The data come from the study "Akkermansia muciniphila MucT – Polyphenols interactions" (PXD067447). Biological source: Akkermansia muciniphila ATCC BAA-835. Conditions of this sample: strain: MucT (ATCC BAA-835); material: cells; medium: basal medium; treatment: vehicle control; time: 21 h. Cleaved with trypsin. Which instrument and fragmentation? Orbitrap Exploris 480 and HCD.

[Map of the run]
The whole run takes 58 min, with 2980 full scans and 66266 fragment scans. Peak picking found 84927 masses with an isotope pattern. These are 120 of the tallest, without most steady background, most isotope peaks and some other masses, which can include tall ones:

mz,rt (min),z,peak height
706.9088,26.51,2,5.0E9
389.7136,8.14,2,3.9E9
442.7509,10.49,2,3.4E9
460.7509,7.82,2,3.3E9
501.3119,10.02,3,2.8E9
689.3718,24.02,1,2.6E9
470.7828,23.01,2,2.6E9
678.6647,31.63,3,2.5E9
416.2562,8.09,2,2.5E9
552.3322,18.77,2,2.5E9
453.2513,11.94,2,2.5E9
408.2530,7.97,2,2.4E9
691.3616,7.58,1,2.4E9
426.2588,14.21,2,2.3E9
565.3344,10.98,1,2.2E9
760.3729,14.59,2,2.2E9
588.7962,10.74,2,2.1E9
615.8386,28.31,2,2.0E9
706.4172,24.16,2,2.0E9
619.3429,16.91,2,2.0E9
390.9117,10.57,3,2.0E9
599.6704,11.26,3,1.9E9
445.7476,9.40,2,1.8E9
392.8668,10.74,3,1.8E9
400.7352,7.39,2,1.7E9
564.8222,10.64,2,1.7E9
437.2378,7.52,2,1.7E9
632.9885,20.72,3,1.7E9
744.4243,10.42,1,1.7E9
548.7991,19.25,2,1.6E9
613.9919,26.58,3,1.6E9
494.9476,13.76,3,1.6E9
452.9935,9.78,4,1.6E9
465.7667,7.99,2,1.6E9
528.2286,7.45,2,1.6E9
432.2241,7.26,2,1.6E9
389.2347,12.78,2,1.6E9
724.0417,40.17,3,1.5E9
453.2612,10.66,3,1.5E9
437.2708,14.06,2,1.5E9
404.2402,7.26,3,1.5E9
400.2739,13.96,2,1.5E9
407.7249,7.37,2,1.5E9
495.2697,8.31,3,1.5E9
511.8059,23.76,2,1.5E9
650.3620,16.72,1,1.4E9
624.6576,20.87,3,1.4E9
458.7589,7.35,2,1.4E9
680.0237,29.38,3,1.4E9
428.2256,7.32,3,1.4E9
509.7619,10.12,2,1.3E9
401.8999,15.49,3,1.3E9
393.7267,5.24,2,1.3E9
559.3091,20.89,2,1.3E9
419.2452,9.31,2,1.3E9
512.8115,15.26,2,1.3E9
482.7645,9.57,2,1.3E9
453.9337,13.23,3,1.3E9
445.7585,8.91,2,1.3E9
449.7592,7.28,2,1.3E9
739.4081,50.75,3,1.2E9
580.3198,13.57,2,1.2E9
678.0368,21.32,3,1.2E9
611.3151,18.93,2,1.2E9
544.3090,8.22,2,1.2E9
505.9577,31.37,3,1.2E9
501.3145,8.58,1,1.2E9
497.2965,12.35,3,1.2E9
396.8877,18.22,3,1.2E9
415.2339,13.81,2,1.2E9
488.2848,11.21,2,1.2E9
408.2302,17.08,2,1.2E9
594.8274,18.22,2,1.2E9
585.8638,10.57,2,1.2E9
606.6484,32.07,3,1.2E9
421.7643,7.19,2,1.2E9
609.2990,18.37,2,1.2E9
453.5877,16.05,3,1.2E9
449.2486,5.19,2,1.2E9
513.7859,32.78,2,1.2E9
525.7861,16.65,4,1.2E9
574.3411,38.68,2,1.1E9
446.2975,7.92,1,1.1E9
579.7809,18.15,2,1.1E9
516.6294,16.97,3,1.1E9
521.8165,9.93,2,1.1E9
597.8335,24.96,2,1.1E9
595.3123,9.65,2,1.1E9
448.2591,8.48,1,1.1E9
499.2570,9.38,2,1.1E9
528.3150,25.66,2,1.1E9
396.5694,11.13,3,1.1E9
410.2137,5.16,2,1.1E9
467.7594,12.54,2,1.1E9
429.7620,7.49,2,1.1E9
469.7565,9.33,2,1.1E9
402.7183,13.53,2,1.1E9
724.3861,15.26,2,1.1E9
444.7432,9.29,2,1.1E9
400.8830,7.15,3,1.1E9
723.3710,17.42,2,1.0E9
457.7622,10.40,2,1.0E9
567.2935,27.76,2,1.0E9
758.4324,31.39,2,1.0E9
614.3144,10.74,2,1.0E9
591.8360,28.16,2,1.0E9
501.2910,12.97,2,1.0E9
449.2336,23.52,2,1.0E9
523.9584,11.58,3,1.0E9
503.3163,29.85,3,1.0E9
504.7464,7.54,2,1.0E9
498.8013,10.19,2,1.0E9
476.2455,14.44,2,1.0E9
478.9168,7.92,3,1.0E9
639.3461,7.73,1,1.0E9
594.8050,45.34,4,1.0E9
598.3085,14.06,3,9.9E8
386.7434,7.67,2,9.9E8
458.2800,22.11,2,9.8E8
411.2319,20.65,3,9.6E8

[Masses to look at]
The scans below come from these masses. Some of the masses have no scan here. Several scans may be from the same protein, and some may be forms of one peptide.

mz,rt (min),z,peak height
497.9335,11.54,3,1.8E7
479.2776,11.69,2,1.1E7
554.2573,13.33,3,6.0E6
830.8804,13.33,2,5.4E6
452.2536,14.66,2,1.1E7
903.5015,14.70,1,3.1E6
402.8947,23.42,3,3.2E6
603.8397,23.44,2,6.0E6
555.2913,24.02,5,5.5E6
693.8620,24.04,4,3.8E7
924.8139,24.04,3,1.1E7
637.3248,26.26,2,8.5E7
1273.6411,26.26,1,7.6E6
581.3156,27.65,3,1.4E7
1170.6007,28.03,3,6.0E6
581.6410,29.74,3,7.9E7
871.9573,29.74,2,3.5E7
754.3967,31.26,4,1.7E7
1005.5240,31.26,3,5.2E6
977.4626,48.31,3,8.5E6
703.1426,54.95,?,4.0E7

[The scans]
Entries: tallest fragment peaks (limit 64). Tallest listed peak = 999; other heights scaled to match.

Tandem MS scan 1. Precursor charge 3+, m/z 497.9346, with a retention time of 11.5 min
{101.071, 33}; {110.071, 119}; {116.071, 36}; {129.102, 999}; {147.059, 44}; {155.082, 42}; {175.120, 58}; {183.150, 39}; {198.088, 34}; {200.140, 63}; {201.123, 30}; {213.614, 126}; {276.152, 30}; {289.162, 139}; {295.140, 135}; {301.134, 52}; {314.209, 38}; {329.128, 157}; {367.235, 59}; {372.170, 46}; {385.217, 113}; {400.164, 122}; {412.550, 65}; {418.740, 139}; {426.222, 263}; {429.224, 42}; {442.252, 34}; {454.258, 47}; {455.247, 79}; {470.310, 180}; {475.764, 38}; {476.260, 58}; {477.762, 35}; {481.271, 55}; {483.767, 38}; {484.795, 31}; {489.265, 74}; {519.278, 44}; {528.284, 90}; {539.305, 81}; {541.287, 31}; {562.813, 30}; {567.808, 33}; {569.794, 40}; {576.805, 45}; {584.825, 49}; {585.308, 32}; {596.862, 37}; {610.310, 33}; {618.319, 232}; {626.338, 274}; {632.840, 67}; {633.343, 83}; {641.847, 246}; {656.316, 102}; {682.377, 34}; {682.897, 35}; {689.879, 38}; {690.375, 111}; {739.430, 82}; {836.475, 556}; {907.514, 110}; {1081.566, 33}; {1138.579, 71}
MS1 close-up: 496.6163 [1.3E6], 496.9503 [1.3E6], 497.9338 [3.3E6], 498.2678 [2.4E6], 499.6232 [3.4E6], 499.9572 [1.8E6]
Peptide candidates: {"GAKPGC[Propionamide]APLSIHGGR": 0.90}
Source protein: 3-phosphoshikimate 1-carboxyvinyltransferase (aroA, B2UN97)
Annotated peaks: 101.07 = a2 | 110.07 = Imm-H | 155.08 = int PG | 175.12 = y1 | 200.14 = int AK | 201.12 = int LS | 213.61 = y4^2+ | 289.16 = y3 | 314.21 = int LSI | 329.13 = int PGC[Propionamide] | 400.16 = int PGC[Propionamide]A | 412.55 = y12^3+ | 418.74 = y8^2+ | 426.22 = y4 | 454.26 = y9^2+ | 455.25 = y13^3+ | 539.31 = y5 | 541.29 = y10^2+ | 569.79 = y11^2+ | 618.32 = y12^2+ | 626.34 = y6 | 656.32 = b7 | 682.38 = y13^2+ | 739.43 = y7 | 836.48 = y8 | 907.51 = y9 | 1081.57 = y10 | 1138.58 = y11

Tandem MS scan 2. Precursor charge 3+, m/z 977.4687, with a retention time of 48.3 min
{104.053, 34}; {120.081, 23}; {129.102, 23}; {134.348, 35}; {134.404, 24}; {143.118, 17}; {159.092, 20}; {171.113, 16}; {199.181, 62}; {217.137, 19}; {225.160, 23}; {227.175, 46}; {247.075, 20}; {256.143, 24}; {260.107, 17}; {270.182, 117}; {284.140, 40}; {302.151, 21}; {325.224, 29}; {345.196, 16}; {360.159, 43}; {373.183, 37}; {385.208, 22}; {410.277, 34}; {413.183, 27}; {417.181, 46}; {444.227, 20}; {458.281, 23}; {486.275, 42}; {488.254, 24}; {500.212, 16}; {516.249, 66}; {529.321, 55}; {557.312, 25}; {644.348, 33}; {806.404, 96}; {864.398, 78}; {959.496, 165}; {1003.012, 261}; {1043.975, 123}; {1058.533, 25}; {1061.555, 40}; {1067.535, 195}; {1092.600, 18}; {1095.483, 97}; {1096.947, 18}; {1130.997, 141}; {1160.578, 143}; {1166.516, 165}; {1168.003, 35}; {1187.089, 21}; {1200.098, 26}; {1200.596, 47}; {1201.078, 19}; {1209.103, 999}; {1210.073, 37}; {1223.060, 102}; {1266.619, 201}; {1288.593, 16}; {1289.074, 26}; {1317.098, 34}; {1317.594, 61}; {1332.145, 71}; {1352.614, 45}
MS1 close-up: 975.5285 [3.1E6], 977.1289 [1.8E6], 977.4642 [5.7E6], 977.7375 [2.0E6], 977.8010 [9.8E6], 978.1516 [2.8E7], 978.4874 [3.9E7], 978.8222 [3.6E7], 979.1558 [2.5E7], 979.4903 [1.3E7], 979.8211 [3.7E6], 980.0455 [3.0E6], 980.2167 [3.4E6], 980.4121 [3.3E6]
Peptide candidates: {"LLAGMLAACPFDSEMFGDASLSSRPMGR": 0.90}
Source protein: 3-phosphoshikimate 1-carboxyvinyltransferase (aroA, B2UN97)
Annotated peaks: 104.05 = Imm-M | 120.08 = Imm-F | 199.18 = a2 | 227.18 = b2 | 260.11 = int AGM | 360.16 = int PFD | 458.28 = a5 | 486.28 = b5 | 864.40 = y16^2+ | 1043.98 = y19^2+ | 1061.56 = y10 | 1095.48 = y20^2+ | 1131.00 = y21^2+ | 1166.52 = y22^2+ | 1223.06 = y23^2+ | 1288.59 = y24^2+ | 1317.10 = y25^2+ | 1317.59 = y25^2+ isotope | 1352.61 = y26^2+
Probably mixed in: VGLMDPWESPYYIILNANPDDRTPR [z=3] - 270.18 = b3 | 516.25 = b5 | 529.32 = y4 | 644.35 = y5

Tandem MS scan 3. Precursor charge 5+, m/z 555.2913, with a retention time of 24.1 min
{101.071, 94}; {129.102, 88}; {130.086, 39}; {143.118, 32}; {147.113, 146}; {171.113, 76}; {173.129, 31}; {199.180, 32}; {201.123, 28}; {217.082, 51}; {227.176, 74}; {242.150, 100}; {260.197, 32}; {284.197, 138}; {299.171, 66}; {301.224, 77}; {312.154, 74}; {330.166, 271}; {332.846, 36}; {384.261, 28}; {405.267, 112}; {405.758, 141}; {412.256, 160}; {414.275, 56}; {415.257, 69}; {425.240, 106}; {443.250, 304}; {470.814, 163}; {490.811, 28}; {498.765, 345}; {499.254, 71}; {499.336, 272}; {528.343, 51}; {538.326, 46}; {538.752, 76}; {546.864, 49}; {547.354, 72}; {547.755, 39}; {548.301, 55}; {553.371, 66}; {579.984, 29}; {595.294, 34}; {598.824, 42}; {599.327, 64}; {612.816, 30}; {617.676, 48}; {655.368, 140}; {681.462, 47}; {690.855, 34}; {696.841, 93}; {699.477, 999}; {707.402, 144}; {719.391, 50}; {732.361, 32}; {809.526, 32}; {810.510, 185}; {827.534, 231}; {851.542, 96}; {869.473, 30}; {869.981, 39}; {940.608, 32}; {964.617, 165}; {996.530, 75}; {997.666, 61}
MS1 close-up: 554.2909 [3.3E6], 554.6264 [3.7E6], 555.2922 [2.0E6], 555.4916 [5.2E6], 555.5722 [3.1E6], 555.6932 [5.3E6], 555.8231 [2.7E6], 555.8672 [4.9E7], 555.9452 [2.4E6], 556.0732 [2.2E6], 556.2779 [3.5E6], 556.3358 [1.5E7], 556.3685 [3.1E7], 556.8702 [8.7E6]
Peptide candidates: {"MNLHSHSISSLQGALTVPGDKSISHR": 0.90}
Source protein: 3-phosphoshikimate 1-carboxyvinyltransferase (aroA, B2UN97)
Annotated peaks: 101.07 = Imm-Q | 332.85 = y9^3+ | 498.77 = y9^2+ | 538.75 = b10-H2O^2+ | 547.76 = b10^2+ | 548.30 = y10^2+ | 595.29 = b11-H2O^2+ | 598.82 = y11^2+ | 599.33 = y5 | 655.37 = y12^2+ | 696.84 = b13^2+ | 719.39 = y14^2+ | 732.36 = b14^2+ | 996.53 = y9
Probably mixed in: LGIQPTKLLK [z=2] - 147.11 = y1 | 171.11 = b2 | 260.20 = y2 | 284.20 = b3 | 412.26 = b4 | 699.48 = y6 | 827.53 = y7 | 851.54 = b8 | 964.62 = b9

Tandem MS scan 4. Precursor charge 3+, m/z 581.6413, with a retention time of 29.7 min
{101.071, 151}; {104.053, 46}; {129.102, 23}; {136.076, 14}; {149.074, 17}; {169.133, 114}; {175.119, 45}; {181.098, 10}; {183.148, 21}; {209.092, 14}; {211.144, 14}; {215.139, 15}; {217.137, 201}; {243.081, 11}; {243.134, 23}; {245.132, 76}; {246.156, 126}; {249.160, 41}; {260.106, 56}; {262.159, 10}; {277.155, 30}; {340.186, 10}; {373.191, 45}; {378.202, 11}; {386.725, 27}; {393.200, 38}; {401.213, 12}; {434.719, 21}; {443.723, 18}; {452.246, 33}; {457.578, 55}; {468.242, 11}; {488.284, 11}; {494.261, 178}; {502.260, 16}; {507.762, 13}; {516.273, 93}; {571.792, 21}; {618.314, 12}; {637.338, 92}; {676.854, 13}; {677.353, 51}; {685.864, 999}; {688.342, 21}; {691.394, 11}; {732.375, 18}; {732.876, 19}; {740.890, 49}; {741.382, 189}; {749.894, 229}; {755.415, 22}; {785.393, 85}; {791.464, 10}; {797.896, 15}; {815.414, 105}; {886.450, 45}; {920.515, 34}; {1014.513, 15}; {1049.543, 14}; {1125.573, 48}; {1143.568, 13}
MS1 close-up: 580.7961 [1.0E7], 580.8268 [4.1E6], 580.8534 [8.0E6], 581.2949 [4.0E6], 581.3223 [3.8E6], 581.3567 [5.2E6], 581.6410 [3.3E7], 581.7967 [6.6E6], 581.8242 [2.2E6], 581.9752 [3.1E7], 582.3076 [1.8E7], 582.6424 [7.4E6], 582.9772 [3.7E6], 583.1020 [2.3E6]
Peptide candidates: {"IMQPLEQMGARIEAR": 0.99}
Source protein: 3-phosphoshikimate 1-carboxyvinyltransferase (aroA, B2UN97)
Annotated peaks: 101.07 = Imm-Q | 104.05 = Imm-M | 175.12 = y1 | 183.15 = int PL-CO | 211.14 = int PL | 215.14 = int LE-CO | 217.14 = a2 | 243.13 = int LE | 245.13 = b2 | 246.16 = y2 | 260.11 = int MQ | 340.19 = int PLE | 373.19 = b3 | 386.73 = y7^2+ | 452.25 = y8^2+ | 457.58 = y12^3+ | 468.24 = int QPLE | 488.28 = y4 | 507.76 = y9-NH3^2+ | 516.27 = y9^2+ | 571.79 = y10-H2O^2+ | 637.34 = y11^2+ | 676.85 = y12-H2O^2+ | 677.35 = y12-NH3^2+ | 685.86 = y12^2+ | 740.89 = y13-H2O^2+ | 741.38 = y13-NH3^2+ | 749.89 = y13^2+ | 755.42 = y7-NH3 | 815.41 = y14^2+ | 886.45 = y8-NH3 | 1014.51 = y9-NH3 | 1143.57 = y10-NH3
Probably mixed in: LYTPWTPER [z=2] - 277.16 = b2 | 378.20 = b3 | 401.21 = y3 | 502.26 = y4 | 688.34 = y5 | 785.39 = y6

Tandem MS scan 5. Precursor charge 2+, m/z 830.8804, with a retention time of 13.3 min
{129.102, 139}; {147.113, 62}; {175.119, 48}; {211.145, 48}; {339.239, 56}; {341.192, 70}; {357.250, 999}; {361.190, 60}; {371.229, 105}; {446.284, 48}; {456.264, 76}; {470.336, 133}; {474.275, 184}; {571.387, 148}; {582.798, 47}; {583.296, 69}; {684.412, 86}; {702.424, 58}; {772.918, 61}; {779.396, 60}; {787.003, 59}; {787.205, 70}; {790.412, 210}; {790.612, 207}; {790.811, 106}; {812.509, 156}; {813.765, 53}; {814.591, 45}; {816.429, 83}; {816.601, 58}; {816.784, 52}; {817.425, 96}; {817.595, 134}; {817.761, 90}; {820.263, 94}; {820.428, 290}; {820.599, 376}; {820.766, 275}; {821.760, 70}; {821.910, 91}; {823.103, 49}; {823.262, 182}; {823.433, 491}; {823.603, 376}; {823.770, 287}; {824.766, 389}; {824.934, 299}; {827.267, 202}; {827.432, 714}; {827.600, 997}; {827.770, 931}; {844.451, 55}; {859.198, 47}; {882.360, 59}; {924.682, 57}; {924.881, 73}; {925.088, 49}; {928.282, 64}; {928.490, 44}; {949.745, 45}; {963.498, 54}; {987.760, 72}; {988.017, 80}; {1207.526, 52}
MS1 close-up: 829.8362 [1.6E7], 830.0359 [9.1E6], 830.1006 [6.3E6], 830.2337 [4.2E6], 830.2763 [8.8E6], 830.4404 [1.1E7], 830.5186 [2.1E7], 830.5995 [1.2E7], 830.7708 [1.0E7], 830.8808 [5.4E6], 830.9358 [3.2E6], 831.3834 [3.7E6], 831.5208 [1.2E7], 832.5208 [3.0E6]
Peptide candidates: {"APERPIDCGNSGTGMR": 0.60, "something else": 0.40}
Source protein: 3-phosphoshikimate 1-carboxyvinyltransferase (aroA, B2UN97), if the peptide is right
Annotated peaks: 175.12 = y1 | 779.40 = b7 | 882.36 = y9 | 1207.53 = y12

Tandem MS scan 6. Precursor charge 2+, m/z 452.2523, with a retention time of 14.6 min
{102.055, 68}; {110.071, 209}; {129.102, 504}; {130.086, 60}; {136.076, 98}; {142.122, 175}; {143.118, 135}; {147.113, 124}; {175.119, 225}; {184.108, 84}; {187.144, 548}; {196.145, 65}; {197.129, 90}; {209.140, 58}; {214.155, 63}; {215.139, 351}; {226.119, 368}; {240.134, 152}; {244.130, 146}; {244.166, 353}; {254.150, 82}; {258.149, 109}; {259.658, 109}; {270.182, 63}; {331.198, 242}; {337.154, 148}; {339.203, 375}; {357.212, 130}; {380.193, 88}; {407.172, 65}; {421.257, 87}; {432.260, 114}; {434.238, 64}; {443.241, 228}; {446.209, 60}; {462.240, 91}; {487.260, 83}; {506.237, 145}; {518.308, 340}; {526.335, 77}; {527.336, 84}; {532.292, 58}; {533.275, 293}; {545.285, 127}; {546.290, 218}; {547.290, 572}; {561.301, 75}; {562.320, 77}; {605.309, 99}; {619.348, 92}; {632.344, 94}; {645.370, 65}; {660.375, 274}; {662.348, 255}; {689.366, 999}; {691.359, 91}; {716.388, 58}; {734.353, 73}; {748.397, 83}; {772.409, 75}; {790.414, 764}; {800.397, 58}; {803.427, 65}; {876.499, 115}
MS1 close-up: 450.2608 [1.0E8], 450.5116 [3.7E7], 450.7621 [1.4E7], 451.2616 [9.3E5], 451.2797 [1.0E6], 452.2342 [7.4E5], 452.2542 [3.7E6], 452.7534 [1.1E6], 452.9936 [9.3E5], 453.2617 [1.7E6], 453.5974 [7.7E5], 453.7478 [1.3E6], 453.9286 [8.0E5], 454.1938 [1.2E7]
Peptide candidates: {"ITGVAMSPK": 0.99}
Source protein: 3-phosphoshikimate 1-carboxyvinyltransferase (aroA, B2UN97)
Annotated peaks: 129.10 = y1-H2O | 130.09 = y1-NH3 | 147.11 = y1 | 187.14 = a2 | 197.13 = b2-H2O | 215.14 = b2 | 244.17 = y2 | 254.15 = b3-H2O | 331.20 = y3 | 462.24 = y4 | 533.28 = y5 | 632.34 = y6 | 689.37 = y7 | 772.41 = y8-H2O | 790.41 = y8

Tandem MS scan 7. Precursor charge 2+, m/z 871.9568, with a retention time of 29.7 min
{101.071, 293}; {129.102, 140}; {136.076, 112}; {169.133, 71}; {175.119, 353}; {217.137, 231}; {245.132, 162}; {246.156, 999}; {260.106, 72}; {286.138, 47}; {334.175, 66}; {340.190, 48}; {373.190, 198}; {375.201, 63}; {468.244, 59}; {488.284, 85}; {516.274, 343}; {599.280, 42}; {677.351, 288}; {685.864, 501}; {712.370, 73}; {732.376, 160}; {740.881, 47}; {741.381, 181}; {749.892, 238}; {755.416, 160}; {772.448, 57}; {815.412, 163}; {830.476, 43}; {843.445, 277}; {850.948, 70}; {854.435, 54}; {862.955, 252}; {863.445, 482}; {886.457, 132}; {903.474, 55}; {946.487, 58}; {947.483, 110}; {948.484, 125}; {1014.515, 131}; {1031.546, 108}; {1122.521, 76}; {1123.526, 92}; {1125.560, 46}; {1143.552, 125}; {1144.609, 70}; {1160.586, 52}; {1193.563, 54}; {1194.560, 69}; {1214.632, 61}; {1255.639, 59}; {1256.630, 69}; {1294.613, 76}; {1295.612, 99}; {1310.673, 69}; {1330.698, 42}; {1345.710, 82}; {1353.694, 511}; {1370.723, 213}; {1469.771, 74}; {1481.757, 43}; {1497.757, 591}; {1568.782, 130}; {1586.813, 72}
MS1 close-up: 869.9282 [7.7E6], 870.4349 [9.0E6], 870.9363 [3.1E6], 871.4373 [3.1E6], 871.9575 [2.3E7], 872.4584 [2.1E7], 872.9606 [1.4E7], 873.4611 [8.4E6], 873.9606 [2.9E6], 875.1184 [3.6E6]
Same neutral mass as scan 4, at another charge and at about the same time. Recurring here: that scan's b3, y1, y2, y4, y9^2+, y12^2+, y13^2+ and y14^2+.
Peptide candidates: {"IMQPLEQMGARIEAR": 0.99}
Source protein: 3-phosphoshikimate 1-carboxyvinyltransferase (aroA, B2UN97)
Annotated peaks: 101.07 = Imm-Q | 175.12 = y1 | 217.14 = a2 | 245.13 = b2 | 246.16 = y2 | 260.11 = int MQ | 373.19 = b3 | 375.20 = y3 | 468.24 = int QPLE | 488.28 = y4 | 516.27 = y9^2+ | 677.35 = y12-NH3^2+ | 685.86 = y12^2+ | 712.37 = b6 | 741.38 = y13-NH3^2+ | 749.89 = y13^2+ | 755.42 = y7-NH3 | 772.45 = y7 | 815.41 = y14^2+ | 862.96 = precursor-H2O^2+ | 863.45 = precursor-NH3^2+ | 886.46 = y8-NH3 | 903.47 = y8 | 1014.52 = y9-NH3 | 1031.55 = y9 | 1143.55 = y10-NH3 | 1160.59 = y10 | 1255.64 = b11 | 1256.63 = y11-NH3 | 1353.69 = y12-NH3 | 1370.72 = y12 | 1481.76 = y13-NH3 | 1497.76 = b13 | 1568.78 = b14

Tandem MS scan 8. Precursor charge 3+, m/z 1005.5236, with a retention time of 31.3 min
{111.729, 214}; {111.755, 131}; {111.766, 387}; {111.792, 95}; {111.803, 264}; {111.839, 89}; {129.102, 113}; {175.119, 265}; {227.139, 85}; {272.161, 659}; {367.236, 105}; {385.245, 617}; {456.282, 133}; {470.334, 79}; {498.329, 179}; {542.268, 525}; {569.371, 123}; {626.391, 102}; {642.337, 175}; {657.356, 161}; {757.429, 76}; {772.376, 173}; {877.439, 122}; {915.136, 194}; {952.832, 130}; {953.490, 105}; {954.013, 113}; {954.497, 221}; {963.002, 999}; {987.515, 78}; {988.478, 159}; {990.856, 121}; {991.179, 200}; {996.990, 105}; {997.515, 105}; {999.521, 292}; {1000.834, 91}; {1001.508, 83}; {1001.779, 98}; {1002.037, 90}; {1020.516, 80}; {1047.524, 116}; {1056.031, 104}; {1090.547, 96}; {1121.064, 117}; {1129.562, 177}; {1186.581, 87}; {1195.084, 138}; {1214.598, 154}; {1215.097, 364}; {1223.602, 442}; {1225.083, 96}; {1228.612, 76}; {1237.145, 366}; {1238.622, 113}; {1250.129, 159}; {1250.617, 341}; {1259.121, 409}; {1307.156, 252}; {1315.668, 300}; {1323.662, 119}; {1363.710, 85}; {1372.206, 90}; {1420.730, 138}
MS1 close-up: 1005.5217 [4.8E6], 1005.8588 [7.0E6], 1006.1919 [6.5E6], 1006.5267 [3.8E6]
Peptide candidates: {"SAILLAGMFADGTTTVRQPAVTRDHTER": 0.90}
Source protein: 3-phosphoshikimate 1-carboxyvinyltransferase (aroA, B2UN97)
Annotated peaks: 175.12 = y1 | 272.16 = b3 | 367.24 = b4-H2O | 385.25 = b4 | 470.33 = a5 | 498.33 = b5 | 542.27 = y4 | 569.37 = b6 | 626.39 = b7 | 757.43 = b8 | 915.14 = y25^3+ | 952.83 = y26^3+ | 954.50 = y17-NH3^2+ | 963.00 = y17^2+ | 999.52 = precursor-H2O^3+ | 1020.52 = y18^2+ | 1047.52 = y19-NH3^2+ | 1056.03 = y19^2+ | 1090.55 = b11 | 1121.06 = y20-NH3^2+ | 1129.56 = y20^2+ | 1186.58 = y21-NH3^2+ | 1195.08 = y21^2+ | 1214.60 = y22-H2O^2+ | 1215.10 = y22-NH3^2+ | 1223.60 = y22^2+ | 1237.15 = b24^2+ | 1250.13 = y23-H2O^2+ | 1250.62 = y23-NH3^2+ | 1259.12 = y23^2+ | 1307.16 = y24-NH3^2+ | 1315.67 = y24^2+ | 1363.71 = y25-NH3^2+ | 1372.21 = y25^2+ | 1420.73 = b27^2+

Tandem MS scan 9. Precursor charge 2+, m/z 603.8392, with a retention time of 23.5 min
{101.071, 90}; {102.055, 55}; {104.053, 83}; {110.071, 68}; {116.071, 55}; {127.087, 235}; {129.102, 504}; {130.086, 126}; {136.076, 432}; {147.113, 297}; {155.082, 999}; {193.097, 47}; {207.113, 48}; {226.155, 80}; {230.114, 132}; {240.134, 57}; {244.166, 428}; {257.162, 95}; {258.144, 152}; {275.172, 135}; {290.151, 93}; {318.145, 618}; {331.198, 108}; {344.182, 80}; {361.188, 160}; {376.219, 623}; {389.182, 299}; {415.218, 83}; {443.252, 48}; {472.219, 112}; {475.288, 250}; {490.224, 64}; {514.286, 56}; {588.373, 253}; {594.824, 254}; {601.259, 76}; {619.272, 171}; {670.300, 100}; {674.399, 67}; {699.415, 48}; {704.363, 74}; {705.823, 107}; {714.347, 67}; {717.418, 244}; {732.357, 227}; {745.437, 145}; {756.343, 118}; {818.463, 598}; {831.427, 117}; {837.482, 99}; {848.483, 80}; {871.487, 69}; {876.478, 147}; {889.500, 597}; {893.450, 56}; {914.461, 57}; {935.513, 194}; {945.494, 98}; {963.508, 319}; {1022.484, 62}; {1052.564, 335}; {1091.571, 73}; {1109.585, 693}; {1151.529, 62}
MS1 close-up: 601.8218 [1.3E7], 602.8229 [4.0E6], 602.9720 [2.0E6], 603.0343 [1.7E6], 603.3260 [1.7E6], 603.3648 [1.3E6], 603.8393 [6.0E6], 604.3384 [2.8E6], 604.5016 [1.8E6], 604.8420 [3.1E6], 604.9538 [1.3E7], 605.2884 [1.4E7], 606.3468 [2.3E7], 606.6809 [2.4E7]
Against scan 6, the neutral mass is about 303.17 Da heavier. Shared peaks include that scan's y1, y2 and y3.
Peptide candidates: {"FRITGVAMSPK": 0.99}
Source protein: 3-phosphoshikimate 1-carboxyvinyltransferase (aroA, B2UN97)
Annotated peaks: 104.05 = Imm-M | 129.10 = y1-H2O | 130.09 = y1-NH3 | 147.11 = y1 | 226.16 = y2-H2O | 244.17 = y2 | 331.20 = y3 | 443.25 = y9-H2O^2+ | 674.40 = b6 | 745.44 = b7 | 848.48 = a8 | 876.48 = b8 | 935.51 = a9 | 945.49 = b9-H2O | 963.51 = b9

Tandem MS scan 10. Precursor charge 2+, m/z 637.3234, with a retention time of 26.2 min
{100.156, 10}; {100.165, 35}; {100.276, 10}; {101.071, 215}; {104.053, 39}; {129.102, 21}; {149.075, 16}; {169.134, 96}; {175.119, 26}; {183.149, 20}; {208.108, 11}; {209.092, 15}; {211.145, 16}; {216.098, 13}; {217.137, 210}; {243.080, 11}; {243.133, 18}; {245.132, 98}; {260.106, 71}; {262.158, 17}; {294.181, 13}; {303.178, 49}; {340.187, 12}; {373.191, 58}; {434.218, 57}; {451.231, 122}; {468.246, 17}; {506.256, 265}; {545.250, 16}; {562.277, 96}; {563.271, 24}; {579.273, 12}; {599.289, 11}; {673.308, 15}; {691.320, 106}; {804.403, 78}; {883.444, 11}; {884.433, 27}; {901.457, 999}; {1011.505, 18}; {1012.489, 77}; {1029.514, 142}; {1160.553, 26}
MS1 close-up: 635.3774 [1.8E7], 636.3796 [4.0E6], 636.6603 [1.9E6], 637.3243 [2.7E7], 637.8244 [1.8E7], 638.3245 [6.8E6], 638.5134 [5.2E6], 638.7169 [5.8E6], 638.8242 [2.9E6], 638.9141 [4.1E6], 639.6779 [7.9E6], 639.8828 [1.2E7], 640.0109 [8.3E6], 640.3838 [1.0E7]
Relative to scan 7, the neutral mass is about 469.27 Da lighter. Recurring here: that scan's b2, b3 and y1. Shifted by that mass: scan 7's y7 to 303.18 (y3 here), y8 to 434.22 (y4 here), y9 to 562.28 (y5 here), y10 to 691.32 (y6 here), y12 to 901.46 (y8 here).
Peptide candidates: {"IMQPLEQMGAR": 0.99}
Source protein: 3-phosphoshikimate 1-carboxyvinyltransferase (aroA, B2UN97)
Annotated peaks: 101.07 = Imm-Q | 104.05 = Imm-M | 175.12 = y1 | 183.15 = int PL-CO | 211.15 = int PL | 217.14 = a2 | 243.13 = int LE | 245.13 = b2 | 260.11 = int MQ | 303.18 = y3 | 340.19 = int PLE | 373.19 = b3 | 434.22 = y4 | 451.23 = y8^2+ | 468.25 = int QPLE | 506.26 = y9-H2O^2+ | 545.25 = y5-NH3 | 562.28 = y5 | 599.29 = int PLEQM | 673.31 = y6-H2O | 691.32 = y6 | 804.40 = y7 | 883.44 = y8-H2O | 884.43 = y8-NH3 | 901.46 = y8 | 1011.51 = y9-H2O | 1012.49 = y9-NH3 | 1029.51 = y9 | 1160.55 = y10

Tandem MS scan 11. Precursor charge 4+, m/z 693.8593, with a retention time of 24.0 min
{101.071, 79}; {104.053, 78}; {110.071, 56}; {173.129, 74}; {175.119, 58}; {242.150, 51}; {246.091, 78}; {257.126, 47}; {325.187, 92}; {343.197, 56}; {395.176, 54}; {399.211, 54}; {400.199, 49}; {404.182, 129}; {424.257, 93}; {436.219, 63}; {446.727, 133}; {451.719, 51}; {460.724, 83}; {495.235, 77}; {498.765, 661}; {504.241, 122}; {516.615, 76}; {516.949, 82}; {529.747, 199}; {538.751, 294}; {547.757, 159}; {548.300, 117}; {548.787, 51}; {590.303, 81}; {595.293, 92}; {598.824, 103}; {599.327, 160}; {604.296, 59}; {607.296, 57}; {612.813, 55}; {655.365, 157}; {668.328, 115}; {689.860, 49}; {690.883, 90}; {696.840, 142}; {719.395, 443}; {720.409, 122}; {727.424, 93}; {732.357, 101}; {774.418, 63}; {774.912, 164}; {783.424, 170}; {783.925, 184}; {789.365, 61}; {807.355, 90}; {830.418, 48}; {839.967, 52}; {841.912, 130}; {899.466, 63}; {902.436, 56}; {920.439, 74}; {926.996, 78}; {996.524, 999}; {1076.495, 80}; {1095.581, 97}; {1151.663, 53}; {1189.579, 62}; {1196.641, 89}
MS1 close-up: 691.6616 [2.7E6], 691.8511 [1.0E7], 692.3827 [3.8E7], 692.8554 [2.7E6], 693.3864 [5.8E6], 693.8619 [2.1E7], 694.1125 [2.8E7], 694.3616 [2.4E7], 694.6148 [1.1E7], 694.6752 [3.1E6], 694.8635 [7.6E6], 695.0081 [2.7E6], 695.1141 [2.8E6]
The same neutral mass as scan 3, in a different charge state and at about the same time. The peaks in common include scan 3's b14^2+, y5, y9, y9^2+, y10^2+, y11^2+, y12^2+ and y14^2+.
Peptide candidates: {"MNLHSHSISSLQGALTVPGDKSISHR": 0.99}
Source protein: 3-phosphoshikimate 1-carboxyvinyltransferase (aroA, B2UN97)
Annotated peaks: 101.07 = Imm-Q | 104.05 = Imm-M | 110.07 = Imm-H | 175.12 = y1 | 242.15 = int LQ | 246.09 = b2 | 257.13 = int QGA | 343.20 = int GALT | 395.18 = b7-H2O^2+ | 399.21 = y3 | 404.18 = b7^2+ | 451.72 = b8-H2O^2+ | 460.72 = b8^2+ | 495.24 = b9-H2O^2+ | 498.77 = y9^2+ | 504.24 = b9^2+ | 538.75 = b10-H2O^2+ | 547.76 = b10^2+ | 548.30 = y10^2+ | 595.29 = b11-H2O^2+ | 598.82 = y11^2+ | 599.33 = y5 | 604.30 = b11^2+ | 655.37 = y12^2+ | 668.33 = b12^2+ | 690.88 = y13^2+ | 696.84 = b13^2+ | 719.40 = y14^2+ | 727.42 = y6 | 732.36 = b14^2+ | 774.42 = y15-H2O^2+ | 774.91 = y15-NH3^2+ | 783.42 = y15^2+ | 783.93 = y15^2+ isotope | 807.36 = b7 | 830.42 = b16-H2O^2+ | 839.97 = y16^2+ | 899.47 = y8 | 902.44 = b8-H2O | 920.44 = b8 | 927.00 = y18^2+ | 996.52 = y9 | 1076.50 = b10-H2O | 1189.58 = b11-H2O | 1196.64 = y11

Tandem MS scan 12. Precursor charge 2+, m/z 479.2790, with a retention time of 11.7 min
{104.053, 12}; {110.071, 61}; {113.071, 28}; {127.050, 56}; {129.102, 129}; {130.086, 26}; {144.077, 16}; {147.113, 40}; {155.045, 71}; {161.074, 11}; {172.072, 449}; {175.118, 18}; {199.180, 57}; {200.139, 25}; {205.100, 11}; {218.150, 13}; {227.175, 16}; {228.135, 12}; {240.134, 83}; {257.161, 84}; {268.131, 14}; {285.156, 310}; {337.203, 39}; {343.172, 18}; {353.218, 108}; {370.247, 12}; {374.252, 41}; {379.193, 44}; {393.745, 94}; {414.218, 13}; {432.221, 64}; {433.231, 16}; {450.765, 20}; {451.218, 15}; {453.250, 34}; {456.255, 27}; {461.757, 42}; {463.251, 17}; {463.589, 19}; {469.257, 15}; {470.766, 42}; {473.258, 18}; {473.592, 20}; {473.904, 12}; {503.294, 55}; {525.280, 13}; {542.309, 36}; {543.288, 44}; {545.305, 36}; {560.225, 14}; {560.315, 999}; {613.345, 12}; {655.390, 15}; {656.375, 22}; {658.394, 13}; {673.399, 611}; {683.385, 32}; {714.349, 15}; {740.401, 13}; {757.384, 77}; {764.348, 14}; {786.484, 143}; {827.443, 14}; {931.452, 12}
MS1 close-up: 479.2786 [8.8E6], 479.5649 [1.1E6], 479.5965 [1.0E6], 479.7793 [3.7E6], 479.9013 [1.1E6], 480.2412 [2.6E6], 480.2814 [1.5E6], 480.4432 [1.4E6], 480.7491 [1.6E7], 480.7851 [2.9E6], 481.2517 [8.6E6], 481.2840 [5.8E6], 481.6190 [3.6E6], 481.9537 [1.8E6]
Peptide candidates: {"QVGLNK[Acetyl]TR": 0.35, "something else": 0.65}
Source protein: 3-phosphoshikimate 1-carboxyvinyltransferase (aroA, B2UN97), if the peptide is right
Annotated peaks: 175.12 = y1 | 200.14 = a2 | 228.14 = b2 | 257.16 = a3 | 268.13 = b3-NH3 | 285.16 = b3 | 337.20 = y5^2+ | 470.77 = precursor-NH3^2+ | 542.31 = y4-H2O | 543.29 = y4-NH3 | 560.32 = y4 | 655.39 = y5-H2O | 656.38 = y5-NH3 | 673.40 = y5

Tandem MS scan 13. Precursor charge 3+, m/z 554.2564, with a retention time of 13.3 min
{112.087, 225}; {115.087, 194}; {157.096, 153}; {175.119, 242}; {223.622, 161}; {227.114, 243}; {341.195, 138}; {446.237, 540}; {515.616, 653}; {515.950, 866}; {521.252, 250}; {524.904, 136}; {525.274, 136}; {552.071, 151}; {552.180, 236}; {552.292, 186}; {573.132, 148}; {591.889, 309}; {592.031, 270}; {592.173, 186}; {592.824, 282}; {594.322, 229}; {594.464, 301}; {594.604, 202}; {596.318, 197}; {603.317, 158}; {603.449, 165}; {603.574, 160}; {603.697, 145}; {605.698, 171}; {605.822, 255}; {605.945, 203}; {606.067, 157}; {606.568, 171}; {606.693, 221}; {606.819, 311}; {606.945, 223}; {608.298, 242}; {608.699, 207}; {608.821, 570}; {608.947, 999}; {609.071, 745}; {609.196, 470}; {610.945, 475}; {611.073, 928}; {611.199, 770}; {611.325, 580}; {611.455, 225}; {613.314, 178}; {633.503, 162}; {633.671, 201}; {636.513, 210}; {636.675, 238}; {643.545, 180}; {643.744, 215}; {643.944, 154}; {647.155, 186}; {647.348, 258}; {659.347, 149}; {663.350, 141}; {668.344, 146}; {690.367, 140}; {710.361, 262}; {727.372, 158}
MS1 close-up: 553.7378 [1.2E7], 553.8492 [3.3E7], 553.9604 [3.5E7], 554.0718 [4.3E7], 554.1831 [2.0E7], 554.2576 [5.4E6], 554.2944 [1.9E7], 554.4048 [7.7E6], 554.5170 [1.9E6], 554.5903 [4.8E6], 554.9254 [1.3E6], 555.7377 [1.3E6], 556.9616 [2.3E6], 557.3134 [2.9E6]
Peptide candidates: {"APERPIDCGNSGTGMR": 0.60, "something else": 0.40}
Source protein: 3-phosphoshikimate 1-carboxyvinyltransferase (aroA, B2UN97), if the peptide is right
Annotated peaks: 112.09 = Imm-R-NH3 | 175.12 = y1 | 521.25 = y5 | 647.35 = b6-NH3

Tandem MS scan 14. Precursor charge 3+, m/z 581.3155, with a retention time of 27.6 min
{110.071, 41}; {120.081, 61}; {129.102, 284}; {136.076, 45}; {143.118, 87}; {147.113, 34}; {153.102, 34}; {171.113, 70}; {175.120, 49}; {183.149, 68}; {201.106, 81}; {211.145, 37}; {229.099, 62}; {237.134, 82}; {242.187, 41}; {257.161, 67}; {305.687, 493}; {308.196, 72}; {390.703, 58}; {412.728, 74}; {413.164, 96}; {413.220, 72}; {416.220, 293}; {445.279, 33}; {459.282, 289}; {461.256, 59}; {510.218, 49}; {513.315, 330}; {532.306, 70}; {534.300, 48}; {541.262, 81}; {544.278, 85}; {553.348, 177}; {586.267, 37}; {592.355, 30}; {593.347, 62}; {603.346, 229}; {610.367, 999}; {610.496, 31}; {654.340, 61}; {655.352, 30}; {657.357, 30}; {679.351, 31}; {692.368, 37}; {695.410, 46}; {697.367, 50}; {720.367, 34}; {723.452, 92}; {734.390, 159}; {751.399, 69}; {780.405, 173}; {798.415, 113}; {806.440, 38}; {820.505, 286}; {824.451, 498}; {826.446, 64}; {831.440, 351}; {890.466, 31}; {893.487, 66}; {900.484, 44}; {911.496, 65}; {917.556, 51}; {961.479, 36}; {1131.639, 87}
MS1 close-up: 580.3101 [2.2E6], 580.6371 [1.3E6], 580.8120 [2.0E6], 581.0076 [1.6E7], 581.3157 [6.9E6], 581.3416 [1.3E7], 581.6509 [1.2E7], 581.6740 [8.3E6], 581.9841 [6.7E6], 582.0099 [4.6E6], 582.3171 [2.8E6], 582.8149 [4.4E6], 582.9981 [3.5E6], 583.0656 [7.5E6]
Peptide candidates: {"VHPISYTLPMASAQVK": 0.99}
Source protein: 3-phosphoshikimate 1-carboxyvinyltransferase (aroA, B2UN97)
Annotated peaks: 110.07 = Imm-H | 129.10 = y1-H2O | 136.08 = Imm-Y | 147.11 = y1 | 237.13 = b2 | 390.70 = b7-H2O^2+ | 413.22 = int LPMA | 416.22 = y8^2+ | 445.28 = y4 | 532.31 = y5 | 534.30 = b5 | 586.27 = int PMASAQ | 603.35 = y6 | 679.35 = b6-H2O | 697.37 = b6 | 734.39 = y7 | 780.41 = b7-H2O | 798.42 = b7 | 831.44 = y8 | 893.49 = b8-H2O | 911.50 = b8
Probably mixed in: GLLKPGEEPPLPPGAIR [z=3] - 171.11 = b2 | 175.12 = y1 | 513.32 = y5 | 610.37 = y6 | 695.41 = b7 | 723.45 = y7 | 820.51 = y8 | 824.45 = b8 | 917.56 = y9 | 1131.64 = b11

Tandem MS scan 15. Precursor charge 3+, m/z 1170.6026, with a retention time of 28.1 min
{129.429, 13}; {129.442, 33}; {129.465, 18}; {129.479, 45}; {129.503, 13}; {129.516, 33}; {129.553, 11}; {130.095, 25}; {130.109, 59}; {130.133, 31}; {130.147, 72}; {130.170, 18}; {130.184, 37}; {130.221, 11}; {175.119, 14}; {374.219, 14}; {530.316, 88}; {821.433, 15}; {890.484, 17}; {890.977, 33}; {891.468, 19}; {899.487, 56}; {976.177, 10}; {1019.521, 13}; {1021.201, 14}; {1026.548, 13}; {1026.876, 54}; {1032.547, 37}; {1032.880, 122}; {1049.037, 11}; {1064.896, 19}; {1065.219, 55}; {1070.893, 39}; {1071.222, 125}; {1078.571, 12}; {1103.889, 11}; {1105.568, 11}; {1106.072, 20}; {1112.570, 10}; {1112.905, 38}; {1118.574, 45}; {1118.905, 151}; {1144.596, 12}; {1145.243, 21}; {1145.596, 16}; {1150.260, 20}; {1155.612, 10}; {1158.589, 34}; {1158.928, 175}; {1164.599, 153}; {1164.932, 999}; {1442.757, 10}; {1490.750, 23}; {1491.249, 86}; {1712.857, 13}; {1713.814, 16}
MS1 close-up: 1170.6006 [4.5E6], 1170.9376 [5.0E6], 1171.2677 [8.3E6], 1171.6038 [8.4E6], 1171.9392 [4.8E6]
Peptide candidates: no confident match

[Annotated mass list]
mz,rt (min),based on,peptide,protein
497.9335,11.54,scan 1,GAKPGC[Propionamide]APLSIHGGR,aroA
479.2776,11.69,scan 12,QVGLNK[Acetyl]TR (only a guess),"aroA, if the peptide is right"
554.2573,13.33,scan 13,APERPIDCGNSGTGMR (uncertain),"aroA, if the peptide is right"
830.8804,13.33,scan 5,APERPIDCGNSGTGMR (uncertain),"aroA, if the peptide is right"
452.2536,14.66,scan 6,ITGVAMSPK,aroA
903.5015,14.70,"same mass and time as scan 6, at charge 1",ITGVAMSPK,aroA
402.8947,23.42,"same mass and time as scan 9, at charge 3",FRITGVAMSPK,aroA
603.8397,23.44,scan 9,FRITGVAMSPK,aroA
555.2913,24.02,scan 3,MNLHSHSISSLQGALTVPGDKSISHR,aroA
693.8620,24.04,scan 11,MNLHSHSISSLQGALTVPGDKSISHR,aroA
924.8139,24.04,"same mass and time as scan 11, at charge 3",MNLHSHSISSLQGALTVPGDKSISHR,aroA
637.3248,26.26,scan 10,IMQPLEQMGAR,aroA
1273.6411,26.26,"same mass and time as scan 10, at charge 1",IMQPLEQMGAR,aroA
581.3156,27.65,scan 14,VHPISYTLPMASAQVK,aroA
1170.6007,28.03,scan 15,not assigned,-
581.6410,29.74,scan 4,IMQPLEQMGARIEAR,aroA
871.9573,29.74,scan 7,IMQPLEQMGARIEAR,aroA
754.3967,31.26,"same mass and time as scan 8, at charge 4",SAILLAGMFADGTTTVRQPAVTRDHTER,aroA
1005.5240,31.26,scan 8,SAILLAGMFADGTTTVRQPAVTRDHTER,aroA
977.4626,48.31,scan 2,LLAGMLAACPFDSEMFGDASLSSRPMGR,aroA
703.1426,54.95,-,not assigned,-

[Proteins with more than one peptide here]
- Scans 1, 2, 3, 4, 6, 7, 8, 9, 10, 11 and 14: 9 peptides of 3-phosphoshikimate 1-carboxyvinyltransferase (aroA, B2UN97). These scans cover residues 1-26, 77-87 and 104-205 of its 435 residues. Scans 5, 12 and 13 may belong here too.